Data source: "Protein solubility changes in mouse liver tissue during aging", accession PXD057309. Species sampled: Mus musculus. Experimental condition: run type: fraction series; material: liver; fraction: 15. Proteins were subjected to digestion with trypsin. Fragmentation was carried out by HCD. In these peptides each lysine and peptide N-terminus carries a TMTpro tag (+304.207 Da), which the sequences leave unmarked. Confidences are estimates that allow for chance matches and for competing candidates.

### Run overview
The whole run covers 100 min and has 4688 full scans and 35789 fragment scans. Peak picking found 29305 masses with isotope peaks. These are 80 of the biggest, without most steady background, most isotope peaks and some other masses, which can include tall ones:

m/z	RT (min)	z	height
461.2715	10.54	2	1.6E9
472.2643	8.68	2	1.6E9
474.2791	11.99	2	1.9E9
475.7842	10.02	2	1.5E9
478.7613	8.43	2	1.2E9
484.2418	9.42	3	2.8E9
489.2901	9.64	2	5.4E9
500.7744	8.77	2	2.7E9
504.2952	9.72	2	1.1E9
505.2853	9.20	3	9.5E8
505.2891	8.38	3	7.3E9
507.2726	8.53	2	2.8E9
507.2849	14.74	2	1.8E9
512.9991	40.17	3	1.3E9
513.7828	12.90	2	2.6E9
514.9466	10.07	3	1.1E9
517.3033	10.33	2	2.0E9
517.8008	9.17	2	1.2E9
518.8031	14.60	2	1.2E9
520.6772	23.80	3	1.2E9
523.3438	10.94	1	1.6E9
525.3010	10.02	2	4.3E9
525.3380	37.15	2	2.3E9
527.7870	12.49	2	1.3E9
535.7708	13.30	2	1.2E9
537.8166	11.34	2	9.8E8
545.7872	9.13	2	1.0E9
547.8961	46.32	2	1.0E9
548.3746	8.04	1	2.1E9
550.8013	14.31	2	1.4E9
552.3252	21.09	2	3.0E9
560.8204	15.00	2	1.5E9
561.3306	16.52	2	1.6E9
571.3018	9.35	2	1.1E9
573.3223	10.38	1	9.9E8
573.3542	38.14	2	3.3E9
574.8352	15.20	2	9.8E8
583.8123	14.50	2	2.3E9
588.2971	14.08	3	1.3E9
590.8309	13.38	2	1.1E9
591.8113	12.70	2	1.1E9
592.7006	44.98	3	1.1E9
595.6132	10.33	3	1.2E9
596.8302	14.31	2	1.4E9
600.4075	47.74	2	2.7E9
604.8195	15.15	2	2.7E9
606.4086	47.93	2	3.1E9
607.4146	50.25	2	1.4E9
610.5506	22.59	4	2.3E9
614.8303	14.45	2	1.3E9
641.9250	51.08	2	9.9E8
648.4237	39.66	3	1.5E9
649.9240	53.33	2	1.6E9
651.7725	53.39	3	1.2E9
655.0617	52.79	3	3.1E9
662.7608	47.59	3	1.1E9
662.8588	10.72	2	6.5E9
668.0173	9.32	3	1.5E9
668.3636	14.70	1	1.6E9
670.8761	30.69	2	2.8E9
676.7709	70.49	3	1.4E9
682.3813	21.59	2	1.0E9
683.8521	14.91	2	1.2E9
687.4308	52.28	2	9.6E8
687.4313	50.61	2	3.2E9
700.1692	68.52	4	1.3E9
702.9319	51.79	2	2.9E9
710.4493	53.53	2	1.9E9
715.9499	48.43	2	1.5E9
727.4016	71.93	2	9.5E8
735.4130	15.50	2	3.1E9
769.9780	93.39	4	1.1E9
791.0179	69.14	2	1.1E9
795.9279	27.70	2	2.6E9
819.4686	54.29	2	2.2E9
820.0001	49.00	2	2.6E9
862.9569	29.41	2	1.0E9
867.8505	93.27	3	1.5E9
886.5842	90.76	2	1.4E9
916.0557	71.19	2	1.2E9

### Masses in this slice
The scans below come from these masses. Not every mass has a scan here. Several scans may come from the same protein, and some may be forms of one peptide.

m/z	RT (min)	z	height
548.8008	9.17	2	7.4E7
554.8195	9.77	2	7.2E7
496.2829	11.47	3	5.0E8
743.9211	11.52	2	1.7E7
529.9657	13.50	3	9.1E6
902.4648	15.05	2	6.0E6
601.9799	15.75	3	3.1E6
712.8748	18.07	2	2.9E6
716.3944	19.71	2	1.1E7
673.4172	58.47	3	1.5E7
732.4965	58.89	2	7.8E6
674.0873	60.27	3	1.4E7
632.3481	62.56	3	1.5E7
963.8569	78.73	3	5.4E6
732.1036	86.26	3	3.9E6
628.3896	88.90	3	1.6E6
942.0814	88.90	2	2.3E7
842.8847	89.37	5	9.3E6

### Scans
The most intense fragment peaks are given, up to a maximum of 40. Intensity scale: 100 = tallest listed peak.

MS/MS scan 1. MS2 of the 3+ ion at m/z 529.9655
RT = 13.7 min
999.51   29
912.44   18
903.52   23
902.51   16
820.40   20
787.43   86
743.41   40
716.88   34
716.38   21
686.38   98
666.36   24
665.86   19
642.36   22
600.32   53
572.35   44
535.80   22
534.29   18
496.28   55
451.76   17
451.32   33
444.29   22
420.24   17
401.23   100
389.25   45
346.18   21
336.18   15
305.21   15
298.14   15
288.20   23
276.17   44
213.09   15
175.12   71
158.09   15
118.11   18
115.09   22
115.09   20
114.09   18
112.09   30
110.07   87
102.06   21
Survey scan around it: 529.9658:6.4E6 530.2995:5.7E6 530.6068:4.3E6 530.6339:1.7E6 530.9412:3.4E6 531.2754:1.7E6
Sequences that fit: {"RQPDTPAELRT": 0.99}
From: Maleylacetoacetate isomerase (Gstz1, Q9WVL0)
Ion assignments:
401.23,b4++
686.38,y6
787.43,y7
600.32,b8++
389.25,y3
276.17,y2
572.35,b2-NH3
112.09,imm(R-NH3)
999.51,y9
535.80,b7++
102.06,y1-H2O
451.76,b5++
298.14,internal PAE
213.09,internal PD
305.21,whole tag

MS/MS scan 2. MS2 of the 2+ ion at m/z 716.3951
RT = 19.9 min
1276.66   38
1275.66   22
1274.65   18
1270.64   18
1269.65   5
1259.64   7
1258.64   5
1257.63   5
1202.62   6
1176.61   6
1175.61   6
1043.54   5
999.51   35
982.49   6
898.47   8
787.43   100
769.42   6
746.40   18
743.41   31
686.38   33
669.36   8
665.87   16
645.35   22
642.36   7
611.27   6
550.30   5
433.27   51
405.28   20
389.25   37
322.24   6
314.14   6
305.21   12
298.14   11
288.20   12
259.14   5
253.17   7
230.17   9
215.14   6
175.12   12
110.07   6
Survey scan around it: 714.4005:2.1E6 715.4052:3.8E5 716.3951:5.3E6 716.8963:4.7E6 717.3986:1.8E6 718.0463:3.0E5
Compared with scan 1, the neutral mass is about 156.10 Da lighter. Recurring here: that scan's y3, y6, y7 and y9.
Sequences that fit: {"QPDTPAELRT": 0.90}
From: Maleylacetoacetate isomerase (Gstz1, Q9WVL0)
Ion assignments:
787.43,y7
433.27,b1
389.25,y3
999.51,y9
686.38,y6
645.35,b3
405.28,a1
746.40,b4
305.21,whole tag
298.14,internal PAE
669.36,y6-NH3
982.49,y9-NH3
611.27,internal PDTPAE
769.42,y7-H2O
314.14,internal PDT
259.14,y2-NH3
1043.54,b7

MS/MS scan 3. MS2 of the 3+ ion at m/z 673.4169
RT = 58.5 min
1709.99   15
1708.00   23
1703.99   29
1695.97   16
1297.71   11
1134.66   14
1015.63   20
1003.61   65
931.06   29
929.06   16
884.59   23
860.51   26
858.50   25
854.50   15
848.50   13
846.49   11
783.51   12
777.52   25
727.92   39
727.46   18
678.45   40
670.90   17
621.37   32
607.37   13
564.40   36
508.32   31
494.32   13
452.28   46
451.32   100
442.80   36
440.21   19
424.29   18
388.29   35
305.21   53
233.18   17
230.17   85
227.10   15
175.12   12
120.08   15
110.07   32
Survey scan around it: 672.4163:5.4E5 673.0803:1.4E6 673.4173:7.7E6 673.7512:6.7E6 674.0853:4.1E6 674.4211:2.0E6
Sequences that fit: {"FKMPEVNIK": 0.99}
From: AHNAK nucleoprotein (Ahnak, E9Q616)
Ion assignments:
451.32,y1
1003.61,y6
305.21,whole tag
452.28,b1
678.45,y3
727.92,b7++
442.80,b2++
564.40,y2
621.37,b5++
508.32,b3++
777.52,y4
884.59,b2
1015.63,b3
440.21,internal PEVN
424.29,a1
670.90,b6++
120.08,imm(F)
227.10,internal PE
1134.66,y7

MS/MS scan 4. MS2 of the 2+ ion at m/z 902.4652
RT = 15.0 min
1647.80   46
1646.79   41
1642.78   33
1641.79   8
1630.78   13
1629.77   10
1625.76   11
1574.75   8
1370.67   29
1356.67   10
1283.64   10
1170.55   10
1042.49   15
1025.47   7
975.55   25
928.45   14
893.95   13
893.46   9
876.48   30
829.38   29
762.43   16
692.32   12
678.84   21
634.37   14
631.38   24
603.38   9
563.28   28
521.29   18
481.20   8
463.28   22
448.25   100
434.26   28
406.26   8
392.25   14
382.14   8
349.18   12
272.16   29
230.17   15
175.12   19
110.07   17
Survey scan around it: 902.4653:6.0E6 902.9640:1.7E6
Sequences that fit: {"ESLQNVHEDVSSR": 0.99}
From: Arsenite methyltransferase (As3mt, Q91WU5)
Ion assignments:
448.25,y4
876.48,b5
1370.67,y12
829.38,y7
563.28,y5
434.26,b1
975.55,b6
678.84,b9++
175.12,y1
521.29,b2
110.07,imm(H)
762.43,b4
1042.49,y9
634.37,b3
928.45,y8
893.95,prec-NH3++
349.18,y3
692.32,y6
1170.55,y10
1283.64,y11
1356.67,b9
893.46,prec-H2O++
382.14,internal HED
481.20,internal VHED
406.26,a1
1025.47,y9-NH3

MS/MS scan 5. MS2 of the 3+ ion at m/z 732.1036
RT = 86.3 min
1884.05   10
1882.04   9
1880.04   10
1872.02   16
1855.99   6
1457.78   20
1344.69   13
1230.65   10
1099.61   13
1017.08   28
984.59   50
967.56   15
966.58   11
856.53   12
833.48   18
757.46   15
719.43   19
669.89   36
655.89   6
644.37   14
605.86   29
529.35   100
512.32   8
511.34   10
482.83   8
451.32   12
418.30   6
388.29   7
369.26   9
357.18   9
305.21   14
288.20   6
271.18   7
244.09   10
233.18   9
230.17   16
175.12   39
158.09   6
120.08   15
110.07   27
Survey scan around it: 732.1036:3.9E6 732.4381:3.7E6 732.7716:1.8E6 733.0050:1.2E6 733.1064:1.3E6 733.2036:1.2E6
Sequences that fit: {"KLNMDQVLDQILR": 0.99}
From: F-box only protein 38 (Fbxo38, Q8BMI0)
Ion assignments:
529.35,y4
984.59,y8
175.12,y1
669.89,b6++
605.86,b5++
1457.78,y12
719.43,b7++
833.48,b9++
967.56,y8-NH3
757.46,y6
644.37,y5
305.21,whole tag
1099.61,y9
1344.69,y11
856.53,y7
966.58,y8-H2O
511.34,y4-H2O
244.09,internal DQ
1230.65,y10
357.18,internal LDQ
369.26,b1++
482.83,b3++
512.32,y4-NH3
271.18,y2-NH3
158.09,y1-NH3
288.20,y2

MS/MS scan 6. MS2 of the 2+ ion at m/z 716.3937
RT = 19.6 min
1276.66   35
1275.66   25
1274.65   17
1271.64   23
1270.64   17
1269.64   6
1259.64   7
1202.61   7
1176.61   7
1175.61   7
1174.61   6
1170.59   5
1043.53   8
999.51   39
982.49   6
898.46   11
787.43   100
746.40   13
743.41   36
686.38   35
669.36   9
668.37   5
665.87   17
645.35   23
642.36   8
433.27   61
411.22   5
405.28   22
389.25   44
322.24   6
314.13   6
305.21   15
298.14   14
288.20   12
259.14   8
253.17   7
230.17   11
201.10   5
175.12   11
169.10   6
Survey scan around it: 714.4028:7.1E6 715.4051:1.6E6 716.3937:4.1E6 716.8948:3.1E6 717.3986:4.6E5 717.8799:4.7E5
Same precursor as scan 2 and at about the same time. The peaks in common include that scan's b1, b3, b4, b7, y3, y6, y7 and y9.
Sequences that fit: {"QPDTPAELRT": 0.90}
From: Maleylacetoacetate isomerase (Gstz1, Q9WVL0)
Ion assignments:
787.43,y7
433.27,b1
389.25,y3
999.51,y9
686.38,y6
645.35,b3
405.28,a1
305.21,whole tag
298.14,internal PAE
746.40,b4
669.36,y6-NH3
259.14,y2-NH3
1043.53,b7
314.13,internal PDT
169.10,internal PA
982.49,y9-NH3
668.37,y6-H2O
411.22,internal PAEL

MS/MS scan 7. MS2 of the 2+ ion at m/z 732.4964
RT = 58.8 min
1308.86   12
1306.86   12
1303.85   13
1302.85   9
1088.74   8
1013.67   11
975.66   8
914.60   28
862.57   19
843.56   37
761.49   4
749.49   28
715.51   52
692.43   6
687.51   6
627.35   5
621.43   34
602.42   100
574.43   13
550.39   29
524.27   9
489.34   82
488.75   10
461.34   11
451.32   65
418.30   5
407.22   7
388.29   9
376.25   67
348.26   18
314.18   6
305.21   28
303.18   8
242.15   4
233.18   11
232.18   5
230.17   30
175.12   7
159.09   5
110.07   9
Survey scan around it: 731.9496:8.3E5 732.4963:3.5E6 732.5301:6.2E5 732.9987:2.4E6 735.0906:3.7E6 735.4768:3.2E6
Sequences that fit: {"ALLIQAVK": 0.99}
From: Tumor protein p63-regulated gene 1-like protein (Tprg1l, Q9DBS2)
Ion assignments:
602.42,b3
489.34,b2
376.25,b1
451.32,y1
715.51,b4
843.56,b5
621.43,y3
550.39,y2
914.60,b6
749.49,y4
305.21,whole tag
862.57,y5
348.26,a1
574.43,a3
461.34,a2
1013.67,b7
975.66,y6
1088.74,y7
687.51,a4
242.15,internal IQ

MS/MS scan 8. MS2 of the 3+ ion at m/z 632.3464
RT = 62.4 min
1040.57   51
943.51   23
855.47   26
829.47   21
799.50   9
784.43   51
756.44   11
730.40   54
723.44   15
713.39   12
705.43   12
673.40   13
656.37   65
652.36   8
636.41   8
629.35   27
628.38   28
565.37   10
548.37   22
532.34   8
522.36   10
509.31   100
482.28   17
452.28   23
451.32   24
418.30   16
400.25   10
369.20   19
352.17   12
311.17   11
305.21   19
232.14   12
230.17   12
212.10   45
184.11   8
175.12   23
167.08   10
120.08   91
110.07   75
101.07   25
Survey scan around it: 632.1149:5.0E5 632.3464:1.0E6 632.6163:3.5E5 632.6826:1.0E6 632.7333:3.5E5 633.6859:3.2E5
Sequences that fit: {"FGFQAPNVTFLHGR": 0.99}
From: Arsenite methyltransferase (As3mt, Q91WU5)
Ion assignments:
509.31,b2
120.08,imm(F)
110.07,imm(H)
656.37,b3
730.40,y6
784.43,b4
1040.57,y9
212.10,internal PN
628.38,a3
629.35,y5
855.47,b5
101.07,imm(Q)
175.12,y1
452.28,b1
943.51,y8
829.47,y7
369.20,y3
305.21,whole tag
482.28,y4
352.17,y3-NH3
232.14,y2
756.44,a4
311.17,internal PNV
184.11,internal PN-CO

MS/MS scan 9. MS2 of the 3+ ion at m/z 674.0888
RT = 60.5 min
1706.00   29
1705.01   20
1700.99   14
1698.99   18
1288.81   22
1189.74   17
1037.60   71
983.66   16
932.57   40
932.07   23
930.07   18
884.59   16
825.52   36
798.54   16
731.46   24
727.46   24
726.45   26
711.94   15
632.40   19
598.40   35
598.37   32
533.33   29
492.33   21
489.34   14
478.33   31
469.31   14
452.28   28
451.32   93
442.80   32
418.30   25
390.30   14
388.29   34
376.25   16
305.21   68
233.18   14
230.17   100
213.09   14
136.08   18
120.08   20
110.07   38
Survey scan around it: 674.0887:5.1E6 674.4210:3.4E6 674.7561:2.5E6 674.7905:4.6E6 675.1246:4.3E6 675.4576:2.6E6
Sequences that fit: {"FKVPDVQFK": 0.99}
From: AHNAK nucleoprotein (Ahnak, E9Q616)
Ion assignments:
451.32,y1
1037.60,y6
305.21,whole tag
825.52,y4
598.40,y2
442.80,b2++
598.37,b5++
452.28,b1
726.45,y3
492.33,b3++
120.08,imm(F)
884.59,b2
983.66,b3
711.94,b7++

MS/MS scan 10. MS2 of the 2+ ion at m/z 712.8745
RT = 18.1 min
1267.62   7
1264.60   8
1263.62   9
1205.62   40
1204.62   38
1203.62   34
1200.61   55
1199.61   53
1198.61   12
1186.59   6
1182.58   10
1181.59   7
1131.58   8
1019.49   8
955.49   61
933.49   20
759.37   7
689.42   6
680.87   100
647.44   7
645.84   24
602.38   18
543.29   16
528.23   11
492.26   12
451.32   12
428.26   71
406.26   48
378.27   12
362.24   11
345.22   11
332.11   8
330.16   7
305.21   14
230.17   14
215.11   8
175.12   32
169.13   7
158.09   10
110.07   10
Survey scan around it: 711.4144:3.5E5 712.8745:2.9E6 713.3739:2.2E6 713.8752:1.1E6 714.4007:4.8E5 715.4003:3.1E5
Sequences that fit: {"TPVSEDM(ox)LGR": 0.99}
From: V-type proton ATPase subunit B, brain isoform (Atp6v1b2, P62814) (or a close relative)
Ion assignments:
680.87,prec-CH4SO++
428.26,y4-CH4SO
955.49,y9-CH4SO
406.26,b1
175.12,y1
933.49,b6
602.38,b3
543.29,y5-CH4SO
305.21,whole tag
378.27,a1
492.26,y4
528.23,internal PVSED
345.22,y3
158.09,y1-NH3
1019.49,y9
215.11,y2-NH3
332.11,internal SED
759.37,y7-CH4SO
689.42,b4

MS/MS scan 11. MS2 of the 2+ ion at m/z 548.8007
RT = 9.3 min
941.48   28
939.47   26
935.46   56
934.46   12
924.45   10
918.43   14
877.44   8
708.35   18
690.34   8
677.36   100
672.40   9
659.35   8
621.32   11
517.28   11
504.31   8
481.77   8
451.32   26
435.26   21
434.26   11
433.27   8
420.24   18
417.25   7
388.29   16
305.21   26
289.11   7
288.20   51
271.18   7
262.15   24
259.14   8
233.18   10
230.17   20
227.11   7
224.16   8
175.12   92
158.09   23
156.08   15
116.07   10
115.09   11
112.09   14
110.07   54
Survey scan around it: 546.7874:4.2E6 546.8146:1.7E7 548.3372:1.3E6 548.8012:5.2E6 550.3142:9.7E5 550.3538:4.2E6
Sequences that fit: {"DSNSLTR": 0.99}
From: Fibrinogen alpha chain (Fga, E9PV24)
Ion assignments:
677.36,y6
175.12,y1
305.21,whole tag
158.09,y1-NH3
708.35,b4
420.24,b1
112.09,imm(R-NH3)
621.32,b3
690.34,b4-H2O
659.35,y6-H2O
259.14,y2-NH3
289.11,internal SNS

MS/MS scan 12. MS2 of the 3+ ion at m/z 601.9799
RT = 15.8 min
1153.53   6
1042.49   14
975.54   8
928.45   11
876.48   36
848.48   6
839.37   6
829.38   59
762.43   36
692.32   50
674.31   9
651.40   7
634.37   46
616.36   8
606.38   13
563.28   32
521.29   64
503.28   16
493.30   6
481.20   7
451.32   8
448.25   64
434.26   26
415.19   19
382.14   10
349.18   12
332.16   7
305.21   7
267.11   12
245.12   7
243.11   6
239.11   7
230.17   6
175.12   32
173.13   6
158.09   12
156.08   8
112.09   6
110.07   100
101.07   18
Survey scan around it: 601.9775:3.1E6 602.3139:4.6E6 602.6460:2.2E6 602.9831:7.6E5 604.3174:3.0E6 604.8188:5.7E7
Same neutral mass as scan 4, in a different charge state. The peaks in common include that scan's y1, y3, y4, y5, y6, y7, y8 and y9.
Sequences that fit: {"ESLQNVHEDVSSR": 0.99}
From: Arsenite methyltransferase (As3mt, Q91WU5)
Ion assignments:
110.07,imm(H)
521.29,b2
448.25,y4
829.38,y7
692.32,y6
634.37,b3
762.43,b4
876.48,b5
175.12,y1
563.28,y5
434.26,b1
415.19,y7++
101.07,imm(Q)
503.28,b2-H2O
1042.49,y9
606.38,a3
267.11,internal HE
158.09,y1-NH3
349.18,y3
928.45,y8
382.14,internal HED
674.31,y6-H2O
975.54,b6
616.36,b3-H2O
481.20,internal VHED
245.12,y2-NH3
332.16,y3-NH3
305.21,whole tag
239.11,internal HE-CO
493.30,a2
848.48,a5
112.09,imm(R-NH3)
243.11,internal QN
1153.53,y10-NH3

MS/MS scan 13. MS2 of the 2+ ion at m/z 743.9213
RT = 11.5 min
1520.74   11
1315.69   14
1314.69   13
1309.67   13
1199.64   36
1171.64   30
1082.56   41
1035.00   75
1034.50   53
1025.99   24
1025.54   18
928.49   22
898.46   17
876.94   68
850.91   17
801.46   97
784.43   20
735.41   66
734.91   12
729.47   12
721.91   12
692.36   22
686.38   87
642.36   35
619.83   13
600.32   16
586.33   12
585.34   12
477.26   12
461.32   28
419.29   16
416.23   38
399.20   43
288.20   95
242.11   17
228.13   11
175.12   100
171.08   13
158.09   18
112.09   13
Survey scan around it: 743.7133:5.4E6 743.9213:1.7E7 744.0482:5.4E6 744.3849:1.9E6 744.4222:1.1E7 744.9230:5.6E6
Compared with scan 1, this peptide measures about 101.05 Da lighter. The peaks in common include scan 1's b8++. Moved by the same mass: scan 1's y2 to 175.12 (y1 here), y3 to 288.20 (y2 here), y6 to 585.34 (y5 here), y7 to 686.38 (y6 here), y9 to 898.46 (y8 here).
Sequences that fit: {"RQPDTPAELR": 0.99}
From: Maleylacetoacetate isomerase (Gstz1, Q9WVL0)
Ion assignments:
175.12,y1
801.46,b4
288.20,y2
686.38,y6
735.41,prec-NH3++
1199.64,b8
1171.64,a8
461.32,b1
784.43,b4-NH3
158.09,y1-NH3
898.46,y8
600.32,b8++
112.09,imm(R-NH3)
585.34,y5
734.91,prec-H2O++

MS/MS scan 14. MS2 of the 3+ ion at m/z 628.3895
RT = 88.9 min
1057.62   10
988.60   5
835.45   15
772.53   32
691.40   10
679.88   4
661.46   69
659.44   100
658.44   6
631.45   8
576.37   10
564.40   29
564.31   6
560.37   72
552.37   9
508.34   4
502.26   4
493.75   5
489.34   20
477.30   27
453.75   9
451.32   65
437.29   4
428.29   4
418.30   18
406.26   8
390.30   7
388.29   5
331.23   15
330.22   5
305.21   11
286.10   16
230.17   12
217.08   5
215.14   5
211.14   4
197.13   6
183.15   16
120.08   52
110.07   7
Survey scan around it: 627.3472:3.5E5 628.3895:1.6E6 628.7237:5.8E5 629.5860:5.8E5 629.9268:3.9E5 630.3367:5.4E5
Sequences that fit: {"IAAVLTDSFPLK": 0.99}
From: Alpha-tocopherol transfer protein (Ttpa, Q8BWP5)
Ion assignments:
659.44,b4
560.37,b3
661.46,y3
451.32,y1
120.08,imm(F)
772.53,b5
564.40,y2
489.34,b2
418.30,b1
183.15,internal PL-CO
331.23,y3++
305.21,whole tag
1057.62,b8-H2O
631.45,a4
390.30,a1
197.13,internal LT-H2O
988.60,b7
215.14,internal LT
217.08,internal TD
211.14,internal PL

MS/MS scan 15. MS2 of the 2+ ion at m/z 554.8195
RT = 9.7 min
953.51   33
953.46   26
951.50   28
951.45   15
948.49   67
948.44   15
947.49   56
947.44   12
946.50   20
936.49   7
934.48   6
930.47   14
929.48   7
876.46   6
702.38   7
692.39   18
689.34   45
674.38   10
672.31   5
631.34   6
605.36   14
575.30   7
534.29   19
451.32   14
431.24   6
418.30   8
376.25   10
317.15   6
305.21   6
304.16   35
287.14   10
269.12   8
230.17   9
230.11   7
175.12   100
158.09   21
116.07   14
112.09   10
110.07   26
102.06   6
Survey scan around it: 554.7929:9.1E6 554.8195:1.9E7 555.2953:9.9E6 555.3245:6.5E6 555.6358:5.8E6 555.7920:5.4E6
Sequences that fit: {"ATQSIER": 0.99}
From: Vesicle transport through interaction with t-SNAREs homolog 1B (Vti1b, O88384)
Ion assignments:
175.12,y1
304.16,y2
158.09,y1-NH3
692.39,b4
605.36,b3
287.14,y2-NH3
674.38,b4-H2O
376.25,b1
112.09,imm(R-NH3)
305.21,whole tag
317.15,internal TQS
102.06,imm(E)

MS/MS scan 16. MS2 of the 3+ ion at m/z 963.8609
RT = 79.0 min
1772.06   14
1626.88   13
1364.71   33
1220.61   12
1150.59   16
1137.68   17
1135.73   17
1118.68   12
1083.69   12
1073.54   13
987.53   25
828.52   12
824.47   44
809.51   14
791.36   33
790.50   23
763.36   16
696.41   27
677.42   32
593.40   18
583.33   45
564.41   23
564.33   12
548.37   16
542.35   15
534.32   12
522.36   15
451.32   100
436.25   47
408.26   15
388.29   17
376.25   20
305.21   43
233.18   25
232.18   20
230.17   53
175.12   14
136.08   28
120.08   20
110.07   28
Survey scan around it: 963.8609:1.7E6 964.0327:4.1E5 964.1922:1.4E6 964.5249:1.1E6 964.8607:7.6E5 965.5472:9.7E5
Sequences that fit: {"MFLQYYLNEQGDRVYTLK": 0.99}
From: H/ACA ribonucleoprotein complex subunit 3 (Nop10, Q9CQS2)
Ion assignments:
451.32,y1
436.25,b1
583.33,b2
824.47,b4
305.21,whole tag
136.08,imm(Y)
696.41,b3
987.53,b5
564.41,y2
120.08,imm(F)
1150.59,b6
542.35,y6++
408.26,a1
1626.88,y11
828.52,y4
1083.69,y6

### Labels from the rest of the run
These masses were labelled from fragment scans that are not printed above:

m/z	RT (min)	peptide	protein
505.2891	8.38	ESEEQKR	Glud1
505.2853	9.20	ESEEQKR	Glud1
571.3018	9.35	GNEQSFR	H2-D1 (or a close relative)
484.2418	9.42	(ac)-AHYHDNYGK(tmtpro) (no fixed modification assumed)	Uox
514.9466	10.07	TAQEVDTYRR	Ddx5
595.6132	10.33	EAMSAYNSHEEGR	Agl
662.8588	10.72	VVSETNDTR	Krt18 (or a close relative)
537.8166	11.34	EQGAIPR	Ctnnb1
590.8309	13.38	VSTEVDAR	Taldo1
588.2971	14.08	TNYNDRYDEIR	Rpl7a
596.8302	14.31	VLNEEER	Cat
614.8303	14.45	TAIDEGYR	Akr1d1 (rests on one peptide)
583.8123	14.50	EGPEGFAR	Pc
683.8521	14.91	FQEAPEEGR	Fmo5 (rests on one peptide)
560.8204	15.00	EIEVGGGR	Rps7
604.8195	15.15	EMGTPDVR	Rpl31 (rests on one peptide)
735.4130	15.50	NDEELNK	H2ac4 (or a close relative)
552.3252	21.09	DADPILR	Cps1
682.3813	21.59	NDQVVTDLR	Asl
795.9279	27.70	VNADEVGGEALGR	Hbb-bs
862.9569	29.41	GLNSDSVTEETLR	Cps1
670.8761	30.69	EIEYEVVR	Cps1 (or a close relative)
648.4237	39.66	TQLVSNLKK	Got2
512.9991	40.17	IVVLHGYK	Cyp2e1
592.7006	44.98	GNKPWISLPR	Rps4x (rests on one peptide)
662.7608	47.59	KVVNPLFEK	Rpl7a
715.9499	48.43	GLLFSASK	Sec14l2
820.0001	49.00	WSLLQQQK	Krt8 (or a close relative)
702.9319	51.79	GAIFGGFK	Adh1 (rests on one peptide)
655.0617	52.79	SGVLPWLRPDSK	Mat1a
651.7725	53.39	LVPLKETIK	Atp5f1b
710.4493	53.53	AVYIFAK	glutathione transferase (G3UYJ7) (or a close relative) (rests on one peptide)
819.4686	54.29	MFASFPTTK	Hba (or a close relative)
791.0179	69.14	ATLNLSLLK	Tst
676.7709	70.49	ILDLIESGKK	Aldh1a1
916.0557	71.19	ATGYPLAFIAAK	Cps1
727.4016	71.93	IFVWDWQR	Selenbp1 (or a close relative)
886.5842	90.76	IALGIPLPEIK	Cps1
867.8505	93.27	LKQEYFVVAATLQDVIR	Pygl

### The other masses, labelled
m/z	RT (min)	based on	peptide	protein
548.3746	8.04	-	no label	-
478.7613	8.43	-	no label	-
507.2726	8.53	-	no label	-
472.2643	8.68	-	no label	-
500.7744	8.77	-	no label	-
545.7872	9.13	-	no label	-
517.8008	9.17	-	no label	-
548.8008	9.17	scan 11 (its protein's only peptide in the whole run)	DSNSLTR	Fga (rests on one peptide)
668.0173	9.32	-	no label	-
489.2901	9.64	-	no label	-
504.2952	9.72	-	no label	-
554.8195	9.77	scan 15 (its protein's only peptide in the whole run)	ATQSIER	Vti1b (rests on one peptide)
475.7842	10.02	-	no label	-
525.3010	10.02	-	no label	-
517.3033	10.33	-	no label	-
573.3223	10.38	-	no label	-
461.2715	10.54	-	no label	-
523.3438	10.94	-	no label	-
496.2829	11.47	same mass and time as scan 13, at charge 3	RQPDTPAELR	Gstz1
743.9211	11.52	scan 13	RQPDTPAELR	Gstz1
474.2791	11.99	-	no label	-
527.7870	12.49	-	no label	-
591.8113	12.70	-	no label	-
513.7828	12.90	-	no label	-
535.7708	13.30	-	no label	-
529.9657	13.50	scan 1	RQPDTPAELRT	Gstz1
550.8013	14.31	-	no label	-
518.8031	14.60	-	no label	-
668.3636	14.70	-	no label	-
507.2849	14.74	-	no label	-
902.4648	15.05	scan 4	ESLQNVHEDVSSR	As3mt
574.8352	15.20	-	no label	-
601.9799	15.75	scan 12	ESLQNVHEDVSSR	As3mt
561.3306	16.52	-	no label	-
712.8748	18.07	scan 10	TPVSEDM(ox)LGR	Atp6v1b2 (or a close relative)
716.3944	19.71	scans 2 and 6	QPDTPAELRT	Gstz1
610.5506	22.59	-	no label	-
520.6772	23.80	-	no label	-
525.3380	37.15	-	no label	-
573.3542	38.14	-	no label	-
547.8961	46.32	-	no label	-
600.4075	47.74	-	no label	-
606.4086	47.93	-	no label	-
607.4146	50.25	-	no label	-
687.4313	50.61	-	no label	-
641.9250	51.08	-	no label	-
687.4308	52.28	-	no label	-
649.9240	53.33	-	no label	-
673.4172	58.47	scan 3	FKMPEVNIK	Ahnak
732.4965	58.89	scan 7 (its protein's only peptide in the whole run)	ALLIQAVK	Tprg1l (rests on one peptide)
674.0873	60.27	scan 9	FKVPDVQFK	Ahnak
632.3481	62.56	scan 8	FGFQAPNVTFLHGR	As3mt
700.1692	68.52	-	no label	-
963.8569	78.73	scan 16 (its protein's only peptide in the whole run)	MFLQYYLNEQGDRVYTLK	Nop10 (rests on one peptide)
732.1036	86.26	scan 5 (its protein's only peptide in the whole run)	KLNMDQVLDQILR	Fbxo38 (rests on one peptide)
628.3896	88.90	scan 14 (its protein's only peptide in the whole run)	IAAVLTDSFPLK	Ttpa (rests on one peptide)
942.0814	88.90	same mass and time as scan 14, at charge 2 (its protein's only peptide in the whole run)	IAAVLTDSFPLK	Ttpa (rests on one peptide)
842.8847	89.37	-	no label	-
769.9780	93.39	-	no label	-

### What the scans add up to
- Scans 1, 2, 6 and 13: 3 peptides of Maleylacetoacetate isomerase (Gstz1, Q9WVL0). These scans cover residues 206-216 of its 216 residues.
- Scans 3 and 9: 2 peptides of AHNAK nucleoprotein (Ahnak, E9Q616). These scans cover residues 2935-2943 and 4285-4293 of its 5656 residues.
- Scans 4, 8 and 12: 2 peptides of Arsenite methyltransferase (As3mt, Q91WU5). These scans cover residues 46-58 and 123-136 of its 376 residues.